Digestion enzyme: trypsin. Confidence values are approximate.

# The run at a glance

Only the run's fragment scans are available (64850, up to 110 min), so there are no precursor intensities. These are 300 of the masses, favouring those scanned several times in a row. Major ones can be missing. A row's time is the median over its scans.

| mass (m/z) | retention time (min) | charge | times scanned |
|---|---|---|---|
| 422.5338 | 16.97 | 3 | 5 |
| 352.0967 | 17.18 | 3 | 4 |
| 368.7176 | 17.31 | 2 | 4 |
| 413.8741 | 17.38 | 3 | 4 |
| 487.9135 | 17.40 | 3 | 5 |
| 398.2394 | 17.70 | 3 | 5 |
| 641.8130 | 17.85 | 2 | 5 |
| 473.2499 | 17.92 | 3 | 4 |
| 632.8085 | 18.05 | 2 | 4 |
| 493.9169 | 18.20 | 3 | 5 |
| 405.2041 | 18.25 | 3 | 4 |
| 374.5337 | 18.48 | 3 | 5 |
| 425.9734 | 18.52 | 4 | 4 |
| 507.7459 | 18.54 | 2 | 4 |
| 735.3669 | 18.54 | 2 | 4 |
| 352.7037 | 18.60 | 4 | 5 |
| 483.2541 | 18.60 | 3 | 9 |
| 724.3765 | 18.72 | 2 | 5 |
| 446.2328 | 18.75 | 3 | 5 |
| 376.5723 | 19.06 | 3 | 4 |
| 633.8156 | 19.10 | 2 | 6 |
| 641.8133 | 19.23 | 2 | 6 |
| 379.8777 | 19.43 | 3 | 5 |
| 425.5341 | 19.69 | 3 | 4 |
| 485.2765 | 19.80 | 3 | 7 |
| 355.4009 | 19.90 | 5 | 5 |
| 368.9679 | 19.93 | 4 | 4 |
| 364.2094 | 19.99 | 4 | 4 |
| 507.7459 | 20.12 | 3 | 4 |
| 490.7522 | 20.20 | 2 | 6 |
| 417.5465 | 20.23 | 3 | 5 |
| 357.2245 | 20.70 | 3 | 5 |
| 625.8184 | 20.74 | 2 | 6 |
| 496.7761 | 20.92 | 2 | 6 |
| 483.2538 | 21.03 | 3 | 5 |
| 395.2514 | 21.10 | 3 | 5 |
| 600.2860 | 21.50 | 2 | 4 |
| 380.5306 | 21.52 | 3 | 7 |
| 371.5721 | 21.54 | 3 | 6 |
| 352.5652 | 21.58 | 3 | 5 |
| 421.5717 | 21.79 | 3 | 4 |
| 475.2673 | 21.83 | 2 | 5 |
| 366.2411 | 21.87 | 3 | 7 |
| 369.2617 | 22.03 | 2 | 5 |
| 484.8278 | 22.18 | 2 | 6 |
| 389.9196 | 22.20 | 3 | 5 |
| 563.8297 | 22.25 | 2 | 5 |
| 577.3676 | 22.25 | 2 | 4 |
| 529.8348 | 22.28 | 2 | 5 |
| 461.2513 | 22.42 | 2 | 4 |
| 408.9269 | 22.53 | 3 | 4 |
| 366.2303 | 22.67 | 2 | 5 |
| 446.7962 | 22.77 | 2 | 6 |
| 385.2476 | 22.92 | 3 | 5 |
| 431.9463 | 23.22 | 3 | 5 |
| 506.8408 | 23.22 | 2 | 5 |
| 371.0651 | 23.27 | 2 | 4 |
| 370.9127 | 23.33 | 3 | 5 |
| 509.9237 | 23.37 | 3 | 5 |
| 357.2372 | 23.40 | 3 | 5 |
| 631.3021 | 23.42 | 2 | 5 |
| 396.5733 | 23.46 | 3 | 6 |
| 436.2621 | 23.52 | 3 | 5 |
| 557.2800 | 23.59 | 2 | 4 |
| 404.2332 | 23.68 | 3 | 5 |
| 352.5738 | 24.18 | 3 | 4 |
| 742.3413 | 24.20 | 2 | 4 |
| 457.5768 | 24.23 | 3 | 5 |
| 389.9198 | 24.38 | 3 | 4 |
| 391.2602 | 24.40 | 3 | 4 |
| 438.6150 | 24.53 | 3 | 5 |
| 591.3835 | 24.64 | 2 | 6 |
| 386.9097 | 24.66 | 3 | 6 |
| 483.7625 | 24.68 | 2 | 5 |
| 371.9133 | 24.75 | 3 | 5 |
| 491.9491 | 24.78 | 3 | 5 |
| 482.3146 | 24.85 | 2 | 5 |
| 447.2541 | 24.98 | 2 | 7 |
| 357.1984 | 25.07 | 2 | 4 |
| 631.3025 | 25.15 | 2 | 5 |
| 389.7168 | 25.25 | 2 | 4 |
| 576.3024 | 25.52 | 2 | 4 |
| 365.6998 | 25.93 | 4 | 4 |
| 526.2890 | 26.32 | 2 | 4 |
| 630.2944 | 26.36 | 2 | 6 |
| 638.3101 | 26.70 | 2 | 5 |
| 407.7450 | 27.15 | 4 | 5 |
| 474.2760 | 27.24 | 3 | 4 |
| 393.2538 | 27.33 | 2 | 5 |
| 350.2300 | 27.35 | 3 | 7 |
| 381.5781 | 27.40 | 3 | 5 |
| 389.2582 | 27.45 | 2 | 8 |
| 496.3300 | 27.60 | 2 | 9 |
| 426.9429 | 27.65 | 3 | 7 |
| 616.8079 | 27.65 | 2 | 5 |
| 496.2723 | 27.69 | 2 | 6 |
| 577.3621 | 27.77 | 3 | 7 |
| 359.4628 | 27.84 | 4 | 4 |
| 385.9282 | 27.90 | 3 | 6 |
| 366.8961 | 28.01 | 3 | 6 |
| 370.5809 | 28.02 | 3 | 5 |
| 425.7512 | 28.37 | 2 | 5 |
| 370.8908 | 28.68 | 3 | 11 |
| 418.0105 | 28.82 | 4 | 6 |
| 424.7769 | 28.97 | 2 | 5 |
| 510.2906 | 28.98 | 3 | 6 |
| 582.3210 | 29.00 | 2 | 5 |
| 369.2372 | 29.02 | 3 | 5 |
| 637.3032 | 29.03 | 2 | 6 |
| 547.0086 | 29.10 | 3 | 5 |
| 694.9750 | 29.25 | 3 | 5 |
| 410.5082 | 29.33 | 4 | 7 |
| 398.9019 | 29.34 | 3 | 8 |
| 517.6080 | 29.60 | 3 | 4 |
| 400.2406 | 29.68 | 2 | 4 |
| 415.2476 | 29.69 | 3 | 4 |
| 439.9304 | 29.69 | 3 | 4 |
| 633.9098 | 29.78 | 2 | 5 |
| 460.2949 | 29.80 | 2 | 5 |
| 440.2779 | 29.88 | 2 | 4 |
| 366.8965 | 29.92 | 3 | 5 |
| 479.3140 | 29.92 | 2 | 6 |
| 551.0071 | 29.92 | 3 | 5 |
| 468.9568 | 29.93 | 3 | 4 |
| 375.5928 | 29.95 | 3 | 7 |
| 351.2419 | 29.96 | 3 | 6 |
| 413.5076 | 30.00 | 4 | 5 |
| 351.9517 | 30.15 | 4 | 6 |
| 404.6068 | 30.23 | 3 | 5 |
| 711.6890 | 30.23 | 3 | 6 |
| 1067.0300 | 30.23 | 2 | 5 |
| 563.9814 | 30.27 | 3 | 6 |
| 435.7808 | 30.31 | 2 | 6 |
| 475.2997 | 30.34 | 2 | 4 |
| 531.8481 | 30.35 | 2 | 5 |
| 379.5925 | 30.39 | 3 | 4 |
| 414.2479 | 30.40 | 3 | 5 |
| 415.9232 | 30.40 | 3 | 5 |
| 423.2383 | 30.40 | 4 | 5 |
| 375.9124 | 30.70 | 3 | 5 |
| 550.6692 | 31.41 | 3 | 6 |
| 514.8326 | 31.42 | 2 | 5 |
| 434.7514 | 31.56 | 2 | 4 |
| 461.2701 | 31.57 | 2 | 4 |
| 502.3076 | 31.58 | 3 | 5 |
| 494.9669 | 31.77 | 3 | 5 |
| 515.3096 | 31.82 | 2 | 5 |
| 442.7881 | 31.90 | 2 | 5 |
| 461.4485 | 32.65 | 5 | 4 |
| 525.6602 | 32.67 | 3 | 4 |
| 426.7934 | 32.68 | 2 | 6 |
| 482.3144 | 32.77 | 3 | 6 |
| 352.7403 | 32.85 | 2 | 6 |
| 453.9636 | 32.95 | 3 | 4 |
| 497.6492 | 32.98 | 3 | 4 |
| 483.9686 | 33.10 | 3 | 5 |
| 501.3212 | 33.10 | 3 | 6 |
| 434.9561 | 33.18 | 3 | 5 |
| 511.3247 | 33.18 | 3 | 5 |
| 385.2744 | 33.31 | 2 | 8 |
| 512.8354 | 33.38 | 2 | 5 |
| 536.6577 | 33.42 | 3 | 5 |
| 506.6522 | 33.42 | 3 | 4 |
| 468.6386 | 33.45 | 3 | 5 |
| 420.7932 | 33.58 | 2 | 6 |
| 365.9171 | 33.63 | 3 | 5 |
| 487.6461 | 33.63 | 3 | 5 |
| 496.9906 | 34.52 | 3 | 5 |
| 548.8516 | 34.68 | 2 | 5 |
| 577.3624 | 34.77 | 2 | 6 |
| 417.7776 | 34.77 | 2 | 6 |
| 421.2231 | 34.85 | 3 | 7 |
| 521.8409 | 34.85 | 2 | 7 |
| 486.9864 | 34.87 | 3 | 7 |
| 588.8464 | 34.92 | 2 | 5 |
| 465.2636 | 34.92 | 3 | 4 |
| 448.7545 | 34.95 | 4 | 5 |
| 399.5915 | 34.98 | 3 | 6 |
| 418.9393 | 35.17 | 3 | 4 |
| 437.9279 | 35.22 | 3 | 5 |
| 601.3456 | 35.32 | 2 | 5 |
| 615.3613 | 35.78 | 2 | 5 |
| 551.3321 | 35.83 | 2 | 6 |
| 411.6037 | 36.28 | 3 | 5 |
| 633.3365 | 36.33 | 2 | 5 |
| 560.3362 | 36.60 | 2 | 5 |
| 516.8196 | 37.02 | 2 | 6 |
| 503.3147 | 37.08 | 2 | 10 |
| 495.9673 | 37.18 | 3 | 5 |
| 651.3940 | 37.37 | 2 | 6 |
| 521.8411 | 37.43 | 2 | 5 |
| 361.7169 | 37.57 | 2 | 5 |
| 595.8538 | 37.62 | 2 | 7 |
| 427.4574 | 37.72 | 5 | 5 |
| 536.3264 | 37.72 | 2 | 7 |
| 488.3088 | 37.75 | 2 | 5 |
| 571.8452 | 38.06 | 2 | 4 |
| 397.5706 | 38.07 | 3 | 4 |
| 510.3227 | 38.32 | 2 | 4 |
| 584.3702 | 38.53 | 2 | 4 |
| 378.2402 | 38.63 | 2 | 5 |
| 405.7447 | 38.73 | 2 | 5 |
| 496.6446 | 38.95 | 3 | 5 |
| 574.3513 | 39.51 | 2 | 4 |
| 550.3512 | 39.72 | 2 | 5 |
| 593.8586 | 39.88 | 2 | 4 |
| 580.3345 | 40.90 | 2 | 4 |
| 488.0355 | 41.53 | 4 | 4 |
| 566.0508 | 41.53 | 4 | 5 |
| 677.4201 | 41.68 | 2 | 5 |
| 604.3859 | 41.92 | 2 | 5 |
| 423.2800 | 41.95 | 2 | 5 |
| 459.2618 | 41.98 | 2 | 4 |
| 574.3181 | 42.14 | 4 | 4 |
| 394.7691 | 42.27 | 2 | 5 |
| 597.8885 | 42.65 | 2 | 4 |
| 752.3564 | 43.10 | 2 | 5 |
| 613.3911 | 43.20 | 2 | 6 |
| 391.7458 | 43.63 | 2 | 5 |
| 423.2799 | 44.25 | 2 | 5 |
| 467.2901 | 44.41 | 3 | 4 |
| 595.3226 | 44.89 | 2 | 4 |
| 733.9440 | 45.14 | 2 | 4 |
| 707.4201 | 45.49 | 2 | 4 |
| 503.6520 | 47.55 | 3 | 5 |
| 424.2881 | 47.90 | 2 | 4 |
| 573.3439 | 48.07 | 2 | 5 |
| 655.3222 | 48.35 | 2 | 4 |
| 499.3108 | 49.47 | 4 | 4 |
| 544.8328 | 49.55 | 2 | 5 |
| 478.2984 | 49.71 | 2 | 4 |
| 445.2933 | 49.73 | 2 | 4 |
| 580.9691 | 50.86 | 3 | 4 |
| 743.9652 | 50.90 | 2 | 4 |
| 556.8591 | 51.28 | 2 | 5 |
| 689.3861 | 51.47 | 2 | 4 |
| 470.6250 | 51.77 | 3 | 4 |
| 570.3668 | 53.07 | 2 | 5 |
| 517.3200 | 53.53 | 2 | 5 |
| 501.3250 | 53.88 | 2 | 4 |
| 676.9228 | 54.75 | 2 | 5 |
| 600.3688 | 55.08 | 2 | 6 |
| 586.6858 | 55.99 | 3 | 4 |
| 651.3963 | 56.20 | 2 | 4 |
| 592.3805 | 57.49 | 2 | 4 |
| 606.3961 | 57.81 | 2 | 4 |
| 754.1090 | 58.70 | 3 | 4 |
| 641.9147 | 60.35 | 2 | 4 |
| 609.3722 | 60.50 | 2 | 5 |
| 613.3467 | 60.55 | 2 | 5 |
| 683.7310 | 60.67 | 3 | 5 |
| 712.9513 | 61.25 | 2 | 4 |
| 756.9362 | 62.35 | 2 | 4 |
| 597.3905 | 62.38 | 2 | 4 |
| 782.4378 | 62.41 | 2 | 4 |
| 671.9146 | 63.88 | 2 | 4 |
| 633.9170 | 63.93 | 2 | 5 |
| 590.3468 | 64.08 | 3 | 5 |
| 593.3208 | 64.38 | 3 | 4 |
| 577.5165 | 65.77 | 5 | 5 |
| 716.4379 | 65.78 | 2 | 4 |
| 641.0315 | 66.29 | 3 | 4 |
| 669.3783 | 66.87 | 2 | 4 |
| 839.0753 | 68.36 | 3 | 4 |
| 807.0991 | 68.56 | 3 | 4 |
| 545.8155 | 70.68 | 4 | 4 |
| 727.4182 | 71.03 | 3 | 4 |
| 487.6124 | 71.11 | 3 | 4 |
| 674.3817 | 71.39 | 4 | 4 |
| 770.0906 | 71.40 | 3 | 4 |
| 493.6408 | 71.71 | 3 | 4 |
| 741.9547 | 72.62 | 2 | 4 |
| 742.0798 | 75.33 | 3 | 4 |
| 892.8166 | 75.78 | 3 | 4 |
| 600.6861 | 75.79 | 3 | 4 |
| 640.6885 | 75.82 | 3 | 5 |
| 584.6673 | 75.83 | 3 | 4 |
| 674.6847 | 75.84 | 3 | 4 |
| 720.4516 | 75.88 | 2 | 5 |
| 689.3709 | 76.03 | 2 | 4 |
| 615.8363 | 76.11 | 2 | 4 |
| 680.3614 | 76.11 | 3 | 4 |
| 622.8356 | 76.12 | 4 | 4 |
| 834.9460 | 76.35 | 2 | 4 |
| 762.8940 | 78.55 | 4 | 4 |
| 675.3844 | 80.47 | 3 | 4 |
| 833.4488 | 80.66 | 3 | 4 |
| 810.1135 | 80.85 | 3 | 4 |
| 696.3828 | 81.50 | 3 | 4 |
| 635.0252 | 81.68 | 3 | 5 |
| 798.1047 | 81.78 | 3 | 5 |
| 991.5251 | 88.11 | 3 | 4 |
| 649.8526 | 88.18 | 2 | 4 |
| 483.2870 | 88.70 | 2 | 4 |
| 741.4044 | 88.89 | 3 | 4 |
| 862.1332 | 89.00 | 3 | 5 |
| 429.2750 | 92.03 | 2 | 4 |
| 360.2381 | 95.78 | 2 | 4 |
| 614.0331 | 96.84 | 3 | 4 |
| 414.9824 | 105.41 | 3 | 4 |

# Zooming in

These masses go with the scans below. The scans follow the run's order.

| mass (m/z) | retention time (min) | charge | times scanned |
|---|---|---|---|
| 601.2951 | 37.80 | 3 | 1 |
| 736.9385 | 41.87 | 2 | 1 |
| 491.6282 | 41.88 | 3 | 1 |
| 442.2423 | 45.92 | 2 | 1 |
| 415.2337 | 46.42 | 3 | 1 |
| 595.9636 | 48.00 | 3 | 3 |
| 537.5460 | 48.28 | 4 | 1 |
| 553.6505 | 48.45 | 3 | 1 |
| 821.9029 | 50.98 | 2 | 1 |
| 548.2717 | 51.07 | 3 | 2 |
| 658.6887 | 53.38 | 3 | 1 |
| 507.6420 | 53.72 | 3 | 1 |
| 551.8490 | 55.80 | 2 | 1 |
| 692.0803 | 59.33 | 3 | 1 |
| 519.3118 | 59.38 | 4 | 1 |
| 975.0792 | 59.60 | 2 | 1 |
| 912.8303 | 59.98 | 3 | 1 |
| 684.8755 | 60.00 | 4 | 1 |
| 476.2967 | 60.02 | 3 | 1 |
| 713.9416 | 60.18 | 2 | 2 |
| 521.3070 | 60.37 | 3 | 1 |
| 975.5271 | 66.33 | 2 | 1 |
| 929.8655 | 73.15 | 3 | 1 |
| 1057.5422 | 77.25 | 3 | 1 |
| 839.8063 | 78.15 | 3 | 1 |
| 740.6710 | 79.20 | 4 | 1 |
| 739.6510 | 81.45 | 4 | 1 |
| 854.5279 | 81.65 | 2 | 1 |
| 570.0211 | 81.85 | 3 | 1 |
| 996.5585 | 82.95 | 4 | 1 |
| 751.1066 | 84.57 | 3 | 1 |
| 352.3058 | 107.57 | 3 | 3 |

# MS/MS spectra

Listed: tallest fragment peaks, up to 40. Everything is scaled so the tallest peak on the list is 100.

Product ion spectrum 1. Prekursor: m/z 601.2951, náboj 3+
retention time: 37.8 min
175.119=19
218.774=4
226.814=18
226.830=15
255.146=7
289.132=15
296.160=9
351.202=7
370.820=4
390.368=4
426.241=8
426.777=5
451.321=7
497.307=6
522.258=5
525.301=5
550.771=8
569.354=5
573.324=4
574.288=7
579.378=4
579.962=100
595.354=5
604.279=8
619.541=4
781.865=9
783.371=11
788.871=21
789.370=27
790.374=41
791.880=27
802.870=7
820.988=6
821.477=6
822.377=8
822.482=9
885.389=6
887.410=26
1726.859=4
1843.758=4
What each peak is:
mz,ion
175.119,y1+ +R
604.279,y5+
887.410,y7+ +PW
522.258,y8++ +R
525.301,b2+ +(tmtpro)-GY
497.307,a2+
579.962,precursor-CH4SO+++
Best hit: (tmtpro)-GYSM(ox)RPWSNNNR (99%)

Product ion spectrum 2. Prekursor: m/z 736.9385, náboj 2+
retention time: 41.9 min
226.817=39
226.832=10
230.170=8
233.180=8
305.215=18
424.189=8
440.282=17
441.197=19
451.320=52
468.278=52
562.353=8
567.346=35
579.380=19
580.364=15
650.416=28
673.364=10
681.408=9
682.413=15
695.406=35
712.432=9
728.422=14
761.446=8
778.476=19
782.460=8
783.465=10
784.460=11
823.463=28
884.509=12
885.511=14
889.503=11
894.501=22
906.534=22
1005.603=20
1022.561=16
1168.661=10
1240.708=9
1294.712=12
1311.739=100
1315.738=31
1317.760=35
What each peak is:
mz,ion
451.320,y1+ +K(tmtpro)
579.380,y2+ +Q
650.416,y3+ +A
778.476,y4+ +Q
906.534,y5+ +Q
1005.603,y6+ +V
468.278,b1+ +(tmtpro)-Y
567.346,b2+ +V
695.406,b3+ +Q
823.463,b4+ +Q
894.501,b5+ +A
1022.561,b6+ +Q
562.353,y2-NH3+
761.446,y4-NH3+
889.503,y5-NH3+
440.282,a1+
728.422,precursor-NH3++
305.215,cleaved tag
Best hit: (tmtpro)-YVQQAQK(tmtpro) (99%)

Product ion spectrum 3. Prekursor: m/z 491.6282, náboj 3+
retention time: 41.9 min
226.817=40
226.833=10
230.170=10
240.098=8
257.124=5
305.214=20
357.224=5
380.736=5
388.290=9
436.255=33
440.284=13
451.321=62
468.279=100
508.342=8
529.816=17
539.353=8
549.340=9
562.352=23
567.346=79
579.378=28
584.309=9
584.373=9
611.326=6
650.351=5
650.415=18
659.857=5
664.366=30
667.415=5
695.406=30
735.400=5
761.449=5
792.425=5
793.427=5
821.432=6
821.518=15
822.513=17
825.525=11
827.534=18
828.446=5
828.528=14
The same neutral mass as scan 2, at another charge and at about the same time. Recurring here: that scan's b1+, b2+, b3+, y1+, y2+ and y3+.
What each peak is:
mz,ion
451.321,y1+ +K(tmtpro)
579.378,y2+ +Q
650.415,y3+ +A
468.279,b1+ +(tmtpro)-Y
567.346,b2+ +V
695.406,b3+ +Q
562.352,y2-NH3+
761.449,y4-NH3+
549.340,b2-H2O+
440.284,a1+
539.353,a2+
667.415,a3+
257.124,internal QQ
305.214,cleaved tag
Best hit: (tmtpro)-YVQQAQK(tmtpro) (99%)

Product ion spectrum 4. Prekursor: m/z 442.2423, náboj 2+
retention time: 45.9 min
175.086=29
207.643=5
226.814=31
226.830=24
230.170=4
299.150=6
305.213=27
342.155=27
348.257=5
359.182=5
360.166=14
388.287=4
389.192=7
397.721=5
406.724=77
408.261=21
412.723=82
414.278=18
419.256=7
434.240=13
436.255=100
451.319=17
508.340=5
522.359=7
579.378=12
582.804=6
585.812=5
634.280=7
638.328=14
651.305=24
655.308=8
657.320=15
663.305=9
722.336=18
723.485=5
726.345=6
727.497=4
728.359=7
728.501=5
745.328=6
What each peak is: no assignments
Best hit: no reliable match

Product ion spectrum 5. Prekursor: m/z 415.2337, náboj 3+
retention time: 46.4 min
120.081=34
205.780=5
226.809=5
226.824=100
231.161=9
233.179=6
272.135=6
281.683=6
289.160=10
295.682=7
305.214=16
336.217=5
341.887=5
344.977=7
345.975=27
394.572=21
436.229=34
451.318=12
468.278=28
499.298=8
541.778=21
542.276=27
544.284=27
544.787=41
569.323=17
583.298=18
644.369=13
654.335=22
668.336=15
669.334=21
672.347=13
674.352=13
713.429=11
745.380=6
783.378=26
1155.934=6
What each peak is:
mz,ion
289.160,y3+ +GGR
436.229,y4+ +F
583.298,y5+ +F
654.335,y6+ +A
783.378,y7+ +E
231.161,b1++ +(tmtpro)-R
295.682,b2++ +E
272.135,y3-NH3+
644.369,b3-NH3+
120.081,F immonium
305.214,cleaved tag
Best hit: (tmtpro)-REAFFGGR (99%)

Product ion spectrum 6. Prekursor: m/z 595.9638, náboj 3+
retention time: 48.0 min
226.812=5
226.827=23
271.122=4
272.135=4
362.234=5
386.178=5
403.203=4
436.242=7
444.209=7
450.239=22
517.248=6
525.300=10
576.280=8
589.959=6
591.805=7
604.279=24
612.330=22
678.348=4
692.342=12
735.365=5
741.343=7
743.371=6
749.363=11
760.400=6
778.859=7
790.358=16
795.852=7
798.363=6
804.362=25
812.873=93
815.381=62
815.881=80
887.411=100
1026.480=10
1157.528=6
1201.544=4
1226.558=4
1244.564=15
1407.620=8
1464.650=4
Against scan 1, the neutral mass is about 15.99 Da lighter. The peaks in common include scan 1's b2+, y5+ and y7+.
What each peak is:
mz,ion
403.203,y3+ +NNR
517.248,y4+ +N
604.279,y5+ +S
790.358,y6+ +W
887.411,y7+ +P
444.209,y7++
362.234,b1+ +(tmtpro)-G
525.300,b2+ +Y
612.330,b3+ +S
743.371,b4+ +M
450.239,b5++ +R
591.805,b7++ +PW
692.342,b9++ +SN
749.363,b10++ +N
272.135,y2-NH3+
386.178,y3-NH3+
1026.480,y8-NH3+
1157.528,y9-NH3+
1244.564,y10-NH3+
1407.620,y11-NH3+
589.959,precursor-H2O+++
Best hit: (tmtpro)-GYSMRPWSNNNR (99%)

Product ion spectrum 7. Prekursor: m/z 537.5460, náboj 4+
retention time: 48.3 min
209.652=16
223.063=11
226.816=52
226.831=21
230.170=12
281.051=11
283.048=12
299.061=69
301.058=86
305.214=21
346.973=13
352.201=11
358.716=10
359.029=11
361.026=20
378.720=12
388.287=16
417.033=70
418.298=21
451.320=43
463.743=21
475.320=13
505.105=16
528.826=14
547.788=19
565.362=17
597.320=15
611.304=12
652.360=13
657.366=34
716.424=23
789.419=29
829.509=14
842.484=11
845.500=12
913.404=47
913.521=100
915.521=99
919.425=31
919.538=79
What each peak is:
mz,ion
451.320,y1+ +K(tmtpro)
565.362,y2+ +N
652.360,b3+ +(tmtpro)-EFA
789.419,b4+ +H
463.743,b5++ +H
547.788,b7++ +PA
597.320,b8++ +V
305.214,cleaved tag
Best hit: (tmtpro)-EFAHHPAVQNFNK(tmtpro) (90%)

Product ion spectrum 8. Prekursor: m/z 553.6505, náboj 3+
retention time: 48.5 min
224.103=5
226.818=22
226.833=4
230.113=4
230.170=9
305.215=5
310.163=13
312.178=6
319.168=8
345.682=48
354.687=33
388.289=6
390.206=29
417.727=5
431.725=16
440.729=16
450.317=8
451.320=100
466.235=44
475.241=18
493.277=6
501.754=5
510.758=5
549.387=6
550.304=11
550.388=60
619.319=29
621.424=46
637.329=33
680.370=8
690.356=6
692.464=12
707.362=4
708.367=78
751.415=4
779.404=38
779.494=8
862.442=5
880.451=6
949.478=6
What each peak is:
mz,ion
451.320,y1+ +K(tmtpro)
550.388,y2+ +V
621.424,y3+ +A
692.464,y4+ +A
779.494,y5+ +S
493.277,b2+ +(tmtpro)-GM
637.329,b4+ +GS
708.367,b5+ +A
779.404,b6+ +A
880.451,b7+ +T
619.319,b4-H2O+
690.356,b5-H2O+
862.442,b7-H2O+
949.478,b8-H2O+
680.370,a5+
230.113,internal SAA
305.215,cleaved tag
Best hit: (tmtpro)-GMGSAATSAAVK(tmtpro) (99%)

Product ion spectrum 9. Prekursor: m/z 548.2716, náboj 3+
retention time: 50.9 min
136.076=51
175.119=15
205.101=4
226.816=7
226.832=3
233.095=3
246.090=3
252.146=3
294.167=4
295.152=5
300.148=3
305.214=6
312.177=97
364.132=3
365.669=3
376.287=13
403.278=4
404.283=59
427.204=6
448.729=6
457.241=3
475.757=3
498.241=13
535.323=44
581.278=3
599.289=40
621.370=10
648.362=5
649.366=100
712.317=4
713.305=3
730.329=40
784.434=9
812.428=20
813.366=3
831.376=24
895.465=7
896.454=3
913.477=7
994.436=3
What each peak is:
mz,ion
175.119,y1+ +R
312.177,y2+ +H
427.204,y3+ +D
498.241,y4+ +A
599.289,y5+ +T
300.148,y5++
730.329,y6+ +M
365.669,y6++
831.376,y7+ +T
994.436,y8+ +Y
404.283,b1+ +(tmtpro)-V
535.323,b2+ +M
649.366,b3+ +N
812.428,b4+ +Y
913.477,b5+ +T
294.167,y2-H2O+
295.152,y2-NH3+
205.101,y3-H2O++
581.278,y5-H2O+
712.317,y6-H2O+
713.305,y6-NH3+
813.366,y7-H2O+
895.465,b5-H2O+
896.454,b5-NH3+
376.287,a1+
621.370,a3+
784.434,a4+
233.095,internal TM
246.090,internal MN
136.076,Y immonium
305.214,cleaved tag
Best hit: (tmtpro)-VMNYTMTADHR (99%)

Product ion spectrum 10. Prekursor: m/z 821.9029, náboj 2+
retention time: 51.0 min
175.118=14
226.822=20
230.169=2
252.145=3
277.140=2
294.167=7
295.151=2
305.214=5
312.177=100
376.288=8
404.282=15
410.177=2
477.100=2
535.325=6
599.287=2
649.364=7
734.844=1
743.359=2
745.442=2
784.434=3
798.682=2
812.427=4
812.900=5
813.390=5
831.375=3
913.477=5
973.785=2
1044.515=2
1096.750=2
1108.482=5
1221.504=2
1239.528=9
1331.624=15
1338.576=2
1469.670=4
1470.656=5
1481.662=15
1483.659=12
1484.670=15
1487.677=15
The same neutral mass as scan 9, at another charge and at about the same time. Recurring here: scan 9's b2+, b3+, b4+, b5+, y1+, y2+, y5+ and y7+.
What each peak is:
mz,ion
175.118,y1+ +R
312.177,y2+ +H
599.287,y5+ +TAD
831.375,y7+ +TM
1108.482,y9+ +NY
1239.528,y10+ +M
404.282,b1+ +(tmtpro)-V
535.325,b2+ +M
649.364,b3+ +N
812.427,b4+ +Y
913.477,b5+ +T
1044.515,b6+ +M
1331.624,b9+ +TAD
734.844,b10++ +H
294.167,y2-H2O+
295.151,y2-NH3+
410.177,y3-NH3+
1221.504,y10-H2O+
376.288,a1+
784.434,a4+
812.900,precursor-H2O++
813.390,precursor-NH3++
305.214,cleaved tag
Best hit: (tmtpro)-VMNYTMTADHR (99%)

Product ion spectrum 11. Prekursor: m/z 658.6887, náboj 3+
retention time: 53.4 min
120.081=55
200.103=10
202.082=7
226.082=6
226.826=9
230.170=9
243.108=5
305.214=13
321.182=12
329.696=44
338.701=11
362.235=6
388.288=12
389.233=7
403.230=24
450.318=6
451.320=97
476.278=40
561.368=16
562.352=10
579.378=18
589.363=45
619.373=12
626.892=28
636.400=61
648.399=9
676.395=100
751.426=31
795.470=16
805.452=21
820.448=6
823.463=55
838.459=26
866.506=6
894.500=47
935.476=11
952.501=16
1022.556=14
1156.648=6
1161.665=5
What each peak is:
mz,ion
451.320,y1+ +K(tmtpro)
579.378,y2+ +Q
636.400,y3+ +G
751.426,y4+ +D
838.459,y5+ +S
952.501,y6+ +N
362.235,b1+ +(tmtpro)-G
476.278,b2+ +N
589.363,b3+ +L
676.395,b4+ +S
823.463,b5+ +F
894.500,b6+ +A
1022.556,b7+ +Q
562.352,y2-NH3+
619.373,y3-NH3+
820.448,y5-H2O+
935.476,y6-NH3+
805.452,b5-H2O+
561.368,a3+
648.399,a4+
795.470,a5+
866.506,a6+
200.103,internal AQ
202.082,internal NS
243.108,internal QN
120.081,F immonium
305.214,cleaved tag
Best hit: (tmtpro)-GNLSFAQNSDGQK(tmtpro) (99%)

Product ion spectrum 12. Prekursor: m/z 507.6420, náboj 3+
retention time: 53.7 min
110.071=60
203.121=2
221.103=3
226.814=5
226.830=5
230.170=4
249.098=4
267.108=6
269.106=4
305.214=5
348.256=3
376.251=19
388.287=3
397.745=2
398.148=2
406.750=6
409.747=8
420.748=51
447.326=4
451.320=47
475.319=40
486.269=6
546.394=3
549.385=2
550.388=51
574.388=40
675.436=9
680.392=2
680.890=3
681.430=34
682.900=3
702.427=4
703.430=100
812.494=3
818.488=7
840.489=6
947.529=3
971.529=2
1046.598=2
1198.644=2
What each peak is:
mz,ion
451.320,y1+ +K(tmtpro)
550.388,y2+ +V
681.430,y3+ +M
818.488,y4+ +H
409.747,y4++
947.529,y5+ +E
1046.598,y6+ +V
376.251,b1+ +(tmtpro)-A
475.319,b2+ +V
574.388,b3+ +V
703.430,b4+ +E
840.489,b5+ +H
420.748,b5++
971.529,b6+ +M
486.269,b6++
348.256,a1+
447.326,a2+
546.394,a3+
675.436,a4+
812.494,a5+
249.098,internal EH-H2O
267.108,internal EH
269.106,internal HM
398.148,internal EHM
110.071,H immonium
305.214,cleaved tag
Best hit: (tmtpro)-AVVEHMVK(tmtpro) (99%)

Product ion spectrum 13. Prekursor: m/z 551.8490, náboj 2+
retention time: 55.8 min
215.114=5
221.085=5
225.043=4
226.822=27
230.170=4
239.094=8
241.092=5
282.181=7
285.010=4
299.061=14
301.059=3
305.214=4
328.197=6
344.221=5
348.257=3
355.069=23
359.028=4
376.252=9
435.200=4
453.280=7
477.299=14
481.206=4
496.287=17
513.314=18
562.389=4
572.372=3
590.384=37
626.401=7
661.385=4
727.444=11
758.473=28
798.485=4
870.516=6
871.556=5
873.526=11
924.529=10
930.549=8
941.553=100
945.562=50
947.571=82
What each peak is:
mz,ion
513.314,y5+
626.401,y6+ +L
727.444,y7+ +T
376.252,b1+ +(tmtpro)-A
477.299,b2+ +T
590.384,b3+ +L
758.473,b5+ +PA
871.556,b6+ +I
215.114,y2-NH3+
328.197,y3-NH3+
496.287,y5-NH3+
572.372,b3-H2O+
348.257,a1+
562.389,a3+
282.181,internal LPA
305.214,cleaved tag
Best hit: (tmtpro)-ATLPAIGR (99%)

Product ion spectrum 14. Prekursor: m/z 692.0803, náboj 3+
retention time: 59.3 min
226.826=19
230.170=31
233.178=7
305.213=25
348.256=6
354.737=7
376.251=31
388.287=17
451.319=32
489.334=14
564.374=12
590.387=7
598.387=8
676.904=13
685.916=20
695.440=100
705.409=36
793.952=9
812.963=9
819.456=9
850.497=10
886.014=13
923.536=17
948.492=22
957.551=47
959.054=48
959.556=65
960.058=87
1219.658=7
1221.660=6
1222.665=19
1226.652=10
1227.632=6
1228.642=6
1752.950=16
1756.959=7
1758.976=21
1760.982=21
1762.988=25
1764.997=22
What each peak is:
mz,ion
451.319,y1+ +K(tmtpro)
354.737,y3++ +TR
590.387,y2-NH3+
305.213,cleaved tag
Best hit: (tmtpro)-HNIVAIADIDTRK(tmtpro) (60%)

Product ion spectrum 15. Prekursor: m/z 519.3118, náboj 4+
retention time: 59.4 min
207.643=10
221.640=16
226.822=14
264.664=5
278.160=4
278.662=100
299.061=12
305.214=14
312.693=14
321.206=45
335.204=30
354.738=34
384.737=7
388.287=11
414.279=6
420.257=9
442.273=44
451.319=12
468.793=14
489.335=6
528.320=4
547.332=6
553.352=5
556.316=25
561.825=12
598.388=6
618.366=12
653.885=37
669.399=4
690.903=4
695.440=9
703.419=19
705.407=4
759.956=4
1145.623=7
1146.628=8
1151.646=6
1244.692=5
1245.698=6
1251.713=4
What each peak is:
mz,ion
451.319,y1+ +K(tmtpro)
354.738,y3++ +TR
468.793,y5++ +ID
561.825,y7++ +AD
618.366,y8++ +I
653.885,y9++ +A
703.419,y10++ +V
759.956,y11++ +I
442.273,b1+ +(tmtpro)-H
221.640,b1++
556.316,b2+ +N
278.662,b2++
669.399,b3+ +I
335.204,b3++
384.737,b4++ +V
420.257,b5++ +A
414.279,a1+
528.320,a2+
305.214,cleaved tag
Best hit: (tmtpro)-HNIVAIADIDTRK(tmtpro) (99%)

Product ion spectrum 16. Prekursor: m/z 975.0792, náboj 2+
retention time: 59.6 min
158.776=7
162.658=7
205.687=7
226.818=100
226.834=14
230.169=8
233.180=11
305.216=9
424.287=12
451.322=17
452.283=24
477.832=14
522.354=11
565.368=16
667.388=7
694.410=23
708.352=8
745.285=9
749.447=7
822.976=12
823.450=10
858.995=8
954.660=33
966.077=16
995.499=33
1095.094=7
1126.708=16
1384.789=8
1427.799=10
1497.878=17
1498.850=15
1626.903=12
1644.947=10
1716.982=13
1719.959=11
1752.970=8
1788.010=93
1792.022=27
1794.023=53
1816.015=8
What each peak is:
mz,ion
451.322,y1+ +K(tmtpro)
522.354,y2+ +A
954.660,y3+ +K(tmtpro)
1126.708,y5+ +GD
1384.789,y7+ +EE
1497.878,y8+ +L
749.447,y8++
452.283,b1+ +(tmtpro)-F
565.368,b2+ +L
694.410,b3+ +E
823.450,b4+ +E
995.499,b6+ +GD
1427.799,b7+ +K(tmtpro)
1498.850,b8+ +A
424.287,a1+
966.077,precursor-H2O++
305.216,cleaved tag
Best hit: (tmtpro)-FLEEGDK(tmtpro)AK(tmtpro) (99%)

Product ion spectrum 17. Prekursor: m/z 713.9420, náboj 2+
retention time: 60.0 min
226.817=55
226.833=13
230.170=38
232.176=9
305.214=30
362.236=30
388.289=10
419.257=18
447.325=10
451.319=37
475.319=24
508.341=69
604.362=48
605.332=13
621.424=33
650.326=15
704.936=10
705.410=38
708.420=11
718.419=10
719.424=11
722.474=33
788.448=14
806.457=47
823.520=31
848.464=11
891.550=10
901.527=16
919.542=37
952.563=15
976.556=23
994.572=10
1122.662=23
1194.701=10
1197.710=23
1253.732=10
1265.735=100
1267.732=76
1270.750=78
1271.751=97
What each peak is:
mz,ion
451.319,y1+ +K(tmtpro)
508.341,y2+ +G
621.424,y3+ +L
722.474,y4+ +T
823.520,y5+ +T
952.563,y6+ +E
362.236,b1+ +(tmtpro)-G
475.319,b2+ +L
604.362,b3+ +E
705.410,b4+ +T
806.457,b5+ +T
919.542,b6+ +L
976.556,b7+ +G
788.448,b5-H2O+
901.527,b6-H2O+
447.325,a2+
891.550,a6+
704.936,precursor-H2O++
305.214,cleaved tag
Best hit: (tmtpro)-GLETTLGK(tmtpro) (99%)

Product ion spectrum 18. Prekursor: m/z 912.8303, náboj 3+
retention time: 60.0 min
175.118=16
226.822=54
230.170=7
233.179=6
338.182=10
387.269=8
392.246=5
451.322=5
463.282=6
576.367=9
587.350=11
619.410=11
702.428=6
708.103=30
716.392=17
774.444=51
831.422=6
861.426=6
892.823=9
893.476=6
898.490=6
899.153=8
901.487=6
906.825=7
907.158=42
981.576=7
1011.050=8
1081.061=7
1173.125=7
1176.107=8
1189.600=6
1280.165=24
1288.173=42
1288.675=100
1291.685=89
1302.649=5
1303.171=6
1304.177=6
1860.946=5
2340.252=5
What each peak is:
mz,ion
175.118,y1+ +R
387.269,y3+ +IV
587.350,y5+ +AE
716.392,y6+ +E
831.422,y7+ +D
774.444,y10++ +K(tmtpro)QR
1081.061,y15++
1173.125,y17++ +AI
392.246,b1+ +(tmtpro)-S
463.282,b2+ +A
576.367,b3+ +I
1189.600,b8+
1011.050,b12++
906.825,precursor-H2O+++
907.158,precursor-NH3+++
Best hit: (tmtpro)-SAIFYTSDK(tmtpro)QRDEAEIVR (99%)

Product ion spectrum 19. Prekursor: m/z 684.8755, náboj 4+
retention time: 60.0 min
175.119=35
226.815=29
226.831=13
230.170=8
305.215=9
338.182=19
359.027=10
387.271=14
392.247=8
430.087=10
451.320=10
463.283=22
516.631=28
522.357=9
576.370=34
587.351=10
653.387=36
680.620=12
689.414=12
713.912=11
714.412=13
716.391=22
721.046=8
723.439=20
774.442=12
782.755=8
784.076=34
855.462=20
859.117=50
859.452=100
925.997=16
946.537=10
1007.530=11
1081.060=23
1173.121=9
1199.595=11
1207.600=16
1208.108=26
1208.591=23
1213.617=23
The same neutral mass as scan 18, at another charge and at about the same time. Shared peaks include that scan's b3+, y1+, y3+, y5+, y6+, y10++, y15++ and y17++.
What each peak is:
mz,ion
175.119,y1+ +R
387.271,y3+ +IV
587.351,y5+ +AE
716.391,y6+ +E
774.442,y10++
516.631,y10+++
925.997,y13++ +TSD
1007.530,y14++ +Y
1081.060,y15++ +F
721.046,y15+++
1173.121,y17++ +AI
392.247,b1+ +(tmtpro)-S
463.283,b2+ +A
576.370,b3+ +I
723.439,b4+ +F
784.076,b15+++
680.620,precursor-NH3++++
305.215,cleaved tag
Best hit: (tmtpro)-SAIFYTSDK(tmtpro)QRDEAEIVR (99%)

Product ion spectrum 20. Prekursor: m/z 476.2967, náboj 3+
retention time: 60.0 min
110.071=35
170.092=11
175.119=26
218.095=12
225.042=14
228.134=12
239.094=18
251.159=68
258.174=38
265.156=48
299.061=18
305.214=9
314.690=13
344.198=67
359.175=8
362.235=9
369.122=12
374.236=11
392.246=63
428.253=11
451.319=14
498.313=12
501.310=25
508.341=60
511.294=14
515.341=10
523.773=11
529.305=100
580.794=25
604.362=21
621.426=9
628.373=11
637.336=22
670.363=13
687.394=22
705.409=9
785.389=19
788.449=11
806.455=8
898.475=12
The same neutral mass as scan 17, in a different charge state and at about the same time. The peaks in common include scan 17's b1+, b3+, b4+, b5+, y1+, y2+ and y3+.
What each peak is:
mz,ion
451.319,y1+ +K(tmtpro)
508.341,y2+ +G
621.426,y3+ +L
362.235,b1+ +(tmtpro)-G
604.362,b3+ +LE
705.409,b4+ +T
806.455,b5+ +T
687.394,b4-H2O+
788.449,b5-H2O+
305.214,cleaved tag
Best hit: (tmtpro)-GLETTLGK(tmtpro) (99%)

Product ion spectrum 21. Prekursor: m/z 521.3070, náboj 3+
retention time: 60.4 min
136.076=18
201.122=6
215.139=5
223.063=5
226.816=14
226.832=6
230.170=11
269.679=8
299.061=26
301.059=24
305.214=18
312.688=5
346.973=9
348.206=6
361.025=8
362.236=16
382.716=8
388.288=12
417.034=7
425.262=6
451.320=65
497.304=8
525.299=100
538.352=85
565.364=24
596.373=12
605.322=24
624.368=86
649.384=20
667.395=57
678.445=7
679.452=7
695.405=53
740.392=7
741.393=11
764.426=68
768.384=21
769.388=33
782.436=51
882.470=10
What each peak is:
mz,ion
451.320,y1+ +K(tmtpro)
538.352,y2+ +S
269.679,y2++
667.395,y3+ +E
362.236,b1+ +(tmtpro)-G
525.299,b2+ +Y
624.368,b3+ +V
695.405,b4+ +A
782.436,b5+ +S
649.384,y3-H2O+
764.426,b5-H2O+
497.304,a2+
596.373,a3+
201.122,internal SL
136.076,Y immonium
305.214,cleaved tag
Best hit: (tmtpro)-GYVASLESK(tmtpro) (99%)

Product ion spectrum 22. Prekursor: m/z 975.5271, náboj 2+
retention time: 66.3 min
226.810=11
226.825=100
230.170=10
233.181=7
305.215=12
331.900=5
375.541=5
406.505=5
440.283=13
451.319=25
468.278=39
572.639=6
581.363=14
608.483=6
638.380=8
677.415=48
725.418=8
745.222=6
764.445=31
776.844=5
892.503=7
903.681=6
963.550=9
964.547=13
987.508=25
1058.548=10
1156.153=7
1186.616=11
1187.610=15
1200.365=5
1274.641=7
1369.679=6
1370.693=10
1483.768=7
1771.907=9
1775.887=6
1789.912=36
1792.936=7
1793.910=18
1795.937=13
What each peak is:
mz,ion
451.319,y1+ +K(tmtpro)
677.415,y3+ +PE
764.445,y4+ +S
892.503,y5+ +Q
963.550,y6+ +A
1369.679,y10+
468.278,b1+ +(tmtpro)-Y
581.363,b2+ +L
638.380,b3+ +G
725.418,b4+ +S
987.508,b6+ +FD
1058.548,b7+ +A
1186.616,b8+ +Q
1370.693,b10+ +SP
440.283,a1+
305.215,cleaved tag
1187.610,b8+ isotope
Best hit: (tmtpro)-YLGSFDAQSPEK(tmtpro) (99%)

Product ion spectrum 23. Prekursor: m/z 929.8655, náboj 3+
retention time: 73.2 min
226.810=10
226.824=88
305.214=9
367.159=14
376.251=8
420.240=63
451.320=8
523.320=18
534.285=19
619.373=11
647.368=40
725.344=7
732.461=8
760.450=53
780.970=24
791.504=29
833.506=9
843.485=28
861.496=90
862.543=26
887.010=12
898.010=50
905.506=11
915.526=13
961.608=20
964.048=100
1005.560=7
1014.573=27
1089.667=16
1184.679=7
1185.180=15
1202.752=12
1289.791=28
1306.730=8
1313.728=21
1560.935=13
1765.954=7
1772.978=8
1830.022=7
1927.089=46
What each peak is:
mz,ion
791.504,y4+
862.543,y5+ +A
961.608,y6+ +V
1089.667,y7+ +Q
1202.752,y8+ +L
1289.791,y9+ +S
1560.935,y12+ +TGI
780.970,y12++
887.010,y14++ +PD
1830.022,y15+ +G
915.526,y15++
1927.089,y16+ +P
964.048,y16++
1014.573,y17++ +T
1184.679,y20++ +NLL
420.240,b1+ +(tmtpro)-N(deam)
534.285,b2+ +N
647.368,b3+ +L
760.450,b4+ +L
861.496,b5+ +T
1005.560,y17-H2O++
843.485,b5-H2O+
619.373,a3+
732.461,a4+
833.506,a5+
367.159,internal PGPD
305.214,cleaved tag
1185.180,y20++ isotope
Best hit: (tmtpro)-N(deam)NLLTPGPDTGISLQVAPSK(tmtpro)R (98%)

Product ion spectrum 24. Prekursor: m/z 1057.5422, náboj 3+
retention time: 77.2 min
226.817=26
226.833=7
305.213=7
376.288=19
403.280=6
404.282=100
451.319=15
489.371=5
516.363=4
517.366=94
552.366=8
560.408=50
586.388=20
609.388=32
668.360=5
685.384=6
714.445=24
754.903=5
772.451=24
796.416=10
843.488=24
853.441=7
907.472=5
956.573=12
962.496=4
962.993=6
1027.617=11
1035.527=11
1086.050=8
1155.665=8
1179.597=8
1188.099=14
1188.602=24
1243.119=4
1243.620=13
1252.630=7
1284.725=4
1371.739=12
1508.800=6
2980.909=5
What each peak is:
mz,ion
451.319,y1+ +K(tmtpro)
552.366,y2+ +T
609.388,y3+ +G
772.451,y4+ +Y
843.488,y5+ +A
956.573,y6+ +L
1027.617,y7+ +A
1155.665,y8+ +Q
1371.739,y10+ +SE
1508.800,y11+ +H
754.903,y11++
907.472,y14++ +GTF
1035.527,y17++ +GAQ
1086.050,y18++ +T
1188.099,y20++ +GF
404.282,b1+ +(tmtpro)-V
517.366,b2+ +I
668.360,b3+ +C(triox)
796.416,b4+ +Q
853.441,b5+ +G
962.496,y15-H2O++
962.993,y15-NH3++
1243.119,y21-H2O++
1243.620,y21-NH3++
376.288,a1+
489.371,a2+
305.213,cleaved tag
1188.602,y20++ isotope
Best hit: (tmtpro)-VIC(triox)QGFTGAQGTFHSEQALAYGTK(tmtpro) (75%); (tmtpro)-VIC(triox)QGFTGAQGTFHSEQAIAYGTK(tmtpro) (10%)
The sequence fits with Ile and with Leu.

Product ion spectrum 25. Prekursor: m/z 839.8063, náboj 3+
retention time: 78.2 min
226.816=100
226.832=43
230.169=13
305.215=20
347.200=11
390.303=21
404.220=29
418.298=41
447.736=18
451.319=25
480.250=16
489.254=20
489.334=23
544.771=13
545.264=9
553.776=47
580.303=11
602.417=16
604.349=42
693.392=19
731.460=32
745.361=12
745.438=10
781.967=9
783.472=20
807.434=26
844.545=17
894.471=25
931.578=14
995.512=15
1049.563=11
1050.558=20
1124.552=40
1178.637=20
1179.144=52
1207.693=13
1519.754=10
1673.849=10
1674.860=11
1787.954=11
What each peak is:
mz,ion
451.319,y1+ +K(tmtpro)
1207.693,y8+
604.349,y8++
1673.849,y12+
1050.558,y16++
418.298,b1+ +(tmtpro)-L
489.334,b2+ +A
602.417,b3+ +L
731.460,b4+ +E
844.545,b5+ +L
931.578,b6+ +S
390.303,a1+
305.215,cleaved tag
1674.860,y12+ isotope
Best hit: (tmtpro)-LALELSYTDATGLREEK(tmtpro) (99%)

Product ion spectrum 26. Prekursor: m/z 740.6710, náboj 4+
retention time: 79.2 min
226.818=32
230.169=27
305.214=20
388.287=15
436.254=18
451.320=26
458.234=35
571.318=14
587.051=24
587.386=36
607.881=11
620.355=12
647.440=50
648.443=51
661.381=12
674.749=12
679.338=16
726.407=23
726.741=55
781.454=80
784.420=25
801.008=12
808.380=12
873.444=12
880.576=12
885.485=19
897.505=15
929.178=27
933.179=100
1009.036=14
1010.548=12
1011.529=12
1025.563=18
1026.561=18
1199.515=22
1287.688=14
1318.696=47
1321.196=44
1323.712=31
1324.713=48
What each peak is:
mz,ion
458.234,y4+
571.318,y5+ +L
781.454,y7+ +PL
587.051,y10+++ +K(tmtpro)LK(tmtpro)
436.254,b1+ +(tmtpro)-M
679.338,b3+ +NE
808.380,b4+ +E
1199.515,b7+ +EFD
726.407,b10+++ +K(tmtpro)LK(tmtpro)
305.214,cleaved tag
587.386,y10+++ isotope
726.741,b10+++ isotope
Best hit: (tmtpro)-MNEEEFDK(tmtpro)LK(tmtpro)PLLGPER with an M+2 precursor (90%)

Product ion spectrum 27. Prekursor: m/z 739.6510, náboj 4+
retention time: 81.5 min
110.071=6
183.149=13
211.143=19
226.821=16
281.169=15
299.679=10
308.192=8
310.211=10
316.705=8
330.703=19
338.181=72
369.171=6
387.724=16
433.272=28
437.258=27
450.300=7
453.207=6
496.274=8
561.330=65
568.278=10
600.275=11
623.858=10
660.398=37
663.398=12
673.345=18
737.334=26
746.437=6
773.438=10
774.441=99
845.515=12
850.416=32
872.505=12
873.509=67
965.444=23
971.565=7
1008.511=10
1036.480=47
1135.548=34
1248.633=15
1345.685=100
What each peak is:
mz,ion
663.398,b4+
110.071,H immonium
Best hit: (tmtpro)-TGTVLTAVLQDHGTLAEHDIYIAGR (60%)
Probably mixed in: (tmtpro)-QQVNVPLVADIHFDYR (3+, m/z 740.07): y2+ 338.181, y3+ 453.207, b2+ 561.330, y4+ 600.275, b3+ 660.398, y5+ 737.334, b4+ 774.441, y6+ 850.416, b5+ 873.509, y7+ 965.444, y8+ 1036.480, y9+ 1135.548, y10+ 1248.633, y11+ 1345.685

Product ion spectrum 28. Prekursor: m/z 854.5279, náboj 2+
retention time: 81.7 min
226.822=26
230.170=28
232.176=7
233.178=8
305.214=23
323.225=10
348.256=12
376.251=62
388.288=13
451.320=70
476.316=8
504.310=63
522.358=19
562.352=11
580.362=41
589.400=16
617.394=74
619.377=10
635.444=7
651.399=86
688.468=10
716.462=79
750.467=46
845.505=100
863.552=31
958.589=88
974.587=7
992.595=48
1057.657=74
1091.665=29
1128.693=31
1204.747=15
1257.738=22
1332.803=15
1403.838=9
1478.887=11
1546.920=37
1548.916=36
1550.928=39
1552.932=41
What each peak is:
mz,ion
451.320,y1+ +K(tmtpro)
580.362,y2+ +E
651.399,y3+ +A
750.467,y4+ +V
863.552,y5+ +L
992.595,y6+ +E
1091.665,y7+ +V
1204.747,y8+ +L
1332.803,y9+ +Q
376.251,b1+ +(tmtpro)-A
504.310,b2+ +Q
617.394,b3+ +L
716.462,b4+ +V
845.505,b5+ +E
958.589,b6+ +L
1057.657,b7+ +V
1128.693,b8+ +A
1257.738,b9+ +E
562.352,y2-H2O+
974.587,y6-H2O+
348.256,a1+
476.316,a2+
589.400,a3+
688.468,a4+
305.214,cleaved tag
Best hit: (tmtpro)-AQLVELVAEK(tmtpro) (99%)

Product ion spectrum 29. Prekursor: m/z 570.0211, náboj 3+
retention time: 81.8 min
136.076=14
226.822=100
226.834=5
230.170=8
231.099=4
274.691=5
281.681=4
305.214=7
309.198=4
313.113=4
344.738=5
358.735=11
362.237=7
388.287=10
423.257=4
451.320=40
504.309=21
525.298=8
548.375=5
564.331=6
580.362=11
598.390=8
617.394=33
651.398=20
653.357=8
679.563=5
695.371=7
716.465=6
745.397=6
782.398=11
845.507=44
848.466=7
The same neutral mass as scan 28, at another charge and at about the same time. Shared peaks include scan 28's b2+, b3+, b4+, b5+, y1+, y2+ and y3+.
What each peak is:
mz,ion
451.320,y1+ +K(tmtpro)
580.362,y2+ +E
651.398,y3+ +A
504.309,b2+ +(tmtpro)-AQ
617.394,b3+ +L
716.465,b4+ +V
845.507,b5+ +E
281.681,y2-H2O++
305.214,cleaved tag
Best hit: (tmtpro)-AQLVELVAEK(tmtpro) (99%)

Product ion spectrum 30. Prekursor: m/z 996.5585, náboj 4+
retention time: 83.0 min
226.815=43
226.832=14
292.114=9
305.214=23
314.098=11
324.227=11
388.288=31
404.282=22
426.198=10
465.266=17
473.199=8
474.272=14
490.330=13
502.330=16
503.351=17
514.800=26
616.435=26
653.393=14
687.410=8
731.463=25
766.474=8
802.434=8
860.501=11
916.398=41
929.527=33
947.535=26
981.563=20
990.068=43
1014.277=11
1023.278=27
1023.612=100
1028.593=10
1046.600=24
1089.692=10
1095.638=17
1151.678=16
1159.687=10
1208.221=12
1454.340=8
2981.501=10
What each peak is:
mz,ion
292.114,y3+ +SGE
916.398,y9+
404.282,b1+ +(tmtpro)-V
503.351,b2+ +V
616.435,b3+ +I
731.463,b4+ +D
860.501,b5+ +E
947.535,b6+ +S
1046.600,b7+ +V
1159.687,b8+ +I
990.068,b13++
1151.678,b16++ +PLL
1208.221,b17++ +I
1023.278,b20+++ +YGK(tmtpro)
473.199,y5-H2O+
929.527,b6-H2O+
1028.593,b7-H2O+
981.563,b13-NH3++
324.227,internal PLL
426.198,internal PEAQ
490.330,internal GK(tmtpro)
653.393,internal YGK(tmtpro)
766.474,internal IYGK(tmtpro)
305.214,cleaved tag
Best hit: (tmtpro)-VVIDESVIDGQSK(tmtpro)PLLIYGK(tmtpro)PEAQQASGE (90%)

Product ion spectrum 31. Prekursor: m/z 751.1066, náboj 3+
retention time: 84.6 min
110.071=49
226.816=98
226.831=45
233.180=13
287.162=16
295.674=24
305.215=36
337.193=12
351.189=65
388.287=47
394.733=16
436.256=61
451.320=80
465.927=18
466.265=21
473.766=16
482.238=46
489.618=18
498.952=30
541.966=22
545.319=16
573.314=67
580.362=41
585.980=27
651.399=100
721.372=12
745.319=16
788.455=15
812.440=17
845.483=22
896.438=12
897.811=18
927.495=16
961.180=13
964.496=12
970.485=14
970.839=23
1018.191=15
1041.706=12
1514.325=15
What each peak is: no assignments
Best hit: unidentified

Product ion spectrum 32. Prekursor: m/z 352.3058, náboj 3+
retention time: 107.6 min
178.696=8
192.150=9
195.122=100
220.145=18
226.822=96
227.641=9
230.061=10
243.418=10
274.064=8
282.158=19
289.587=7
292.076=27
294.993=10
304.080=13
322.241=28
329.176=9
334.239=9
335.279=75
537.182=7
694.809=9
What each peak is: no assignments
Best hit: no confident match

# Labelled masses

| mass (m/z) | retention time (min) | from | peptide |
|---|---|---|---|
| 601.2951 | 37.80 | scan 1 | (tmtpro)-GYSM(ox)RPWSNNNR |
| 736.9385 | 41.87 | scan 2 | (tmtpro)-YVQQAQK(tmtpro) |
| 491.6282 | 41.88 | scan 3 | (tmtpro)-YVQQAQK(tmtpro) |
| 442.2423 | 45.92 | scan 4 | no label |
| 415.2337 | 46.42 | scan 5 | (tmtpro)-REAFFGGR |
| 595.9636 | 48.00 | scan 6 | (tmtpro)-GYSMRPWSNNNR |
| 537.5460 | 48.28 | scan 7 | (tmtpro)-EFAHHPAVQNFNK(tmtpro) |
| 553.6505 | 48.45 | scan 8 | (tmtpro)-GMGSAATSAAVK(tmtpro) |
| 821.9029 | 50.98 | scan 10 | (tmtpro)-VMNYTMTADHR |
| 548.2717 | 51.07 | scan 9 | (tmtpro)-VMNYTMTADHR |
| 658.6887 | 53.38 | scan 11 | (tmtpro)-GNLSFAQNSDGQK(tmtpro) |
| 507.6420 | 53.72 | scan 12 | (tmtpro)-AVVEHMVK(tmtpro) |
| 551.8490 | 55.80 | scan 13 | (tmtpro)-ATLPAIGR |
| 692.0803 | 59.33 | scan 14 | (tmtpro)-HNIVAIADIDTRK(tmtpro) (uncertain) |
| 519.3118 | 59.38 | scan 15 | (tmtpro)-HNIVAIADIDTRK(tmtpro) |
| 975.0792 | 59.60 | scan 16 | (tmtpro)-FLEEGDK(tmtpro)AK(tmtpro) |
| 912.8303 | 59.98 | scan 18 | (tmtpro)-SAIFYTSDK(tmtpro)QRDEAEIVR |
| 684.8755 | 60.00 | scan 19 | (tmtpro)-SAIFYTSDK(tmtpro)QRDEAEIVR |
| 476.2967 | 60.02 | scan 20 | (tmtpro)-GLETTLGK(tmtpro) |
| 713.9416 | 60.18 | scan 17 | (tmtpro)-GLETTLGK(tmtpro) |
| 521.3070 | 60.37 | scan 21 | (tmtpro)-GYVASLESK(tmtpro) |
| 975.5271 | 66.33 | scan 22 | (tmtpro)-YLGSFDAQSPEK(tmtpro) |
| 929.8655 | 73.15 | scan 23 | (tmtpro)-N(deam)NLLTPGPDTGISLQVAPSK(tmtpro)R |
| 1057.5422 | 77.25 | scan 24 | (tmtpro)-VIC(triox)QGFTGAQGTFHSEQALAYGTK(tmtpro) (I or L uncertain) |
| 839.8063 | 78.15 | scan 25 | (tmtpro)-LALELSYTDATGLREEK(tmtpro) |
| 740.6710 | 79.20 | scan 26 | (tmtpro)-MNEEEFDK(tmtpro)LK(tmtpro)PLLGPER with an M+2 precursor |
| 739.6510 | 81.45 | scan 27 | (tmtpro)-TGTVLTAVLQDHGTLAEHDIYIAGR (uncertain) |
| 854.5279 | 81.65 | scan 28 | (tmtpro)-AQLVELVAEK(tmtpro) |
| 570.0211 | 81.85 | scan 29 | (tmtpro)-AQLVELVAEK(tmtpro) |
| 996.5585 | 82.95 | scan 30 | (tmtpro)-VVIDESVIDGQSK(tmtpro)PLLIYGK(tmtpro)PEAQQASGE |
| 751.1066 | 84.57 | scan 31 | no label |
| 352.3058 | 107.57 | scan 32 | no label |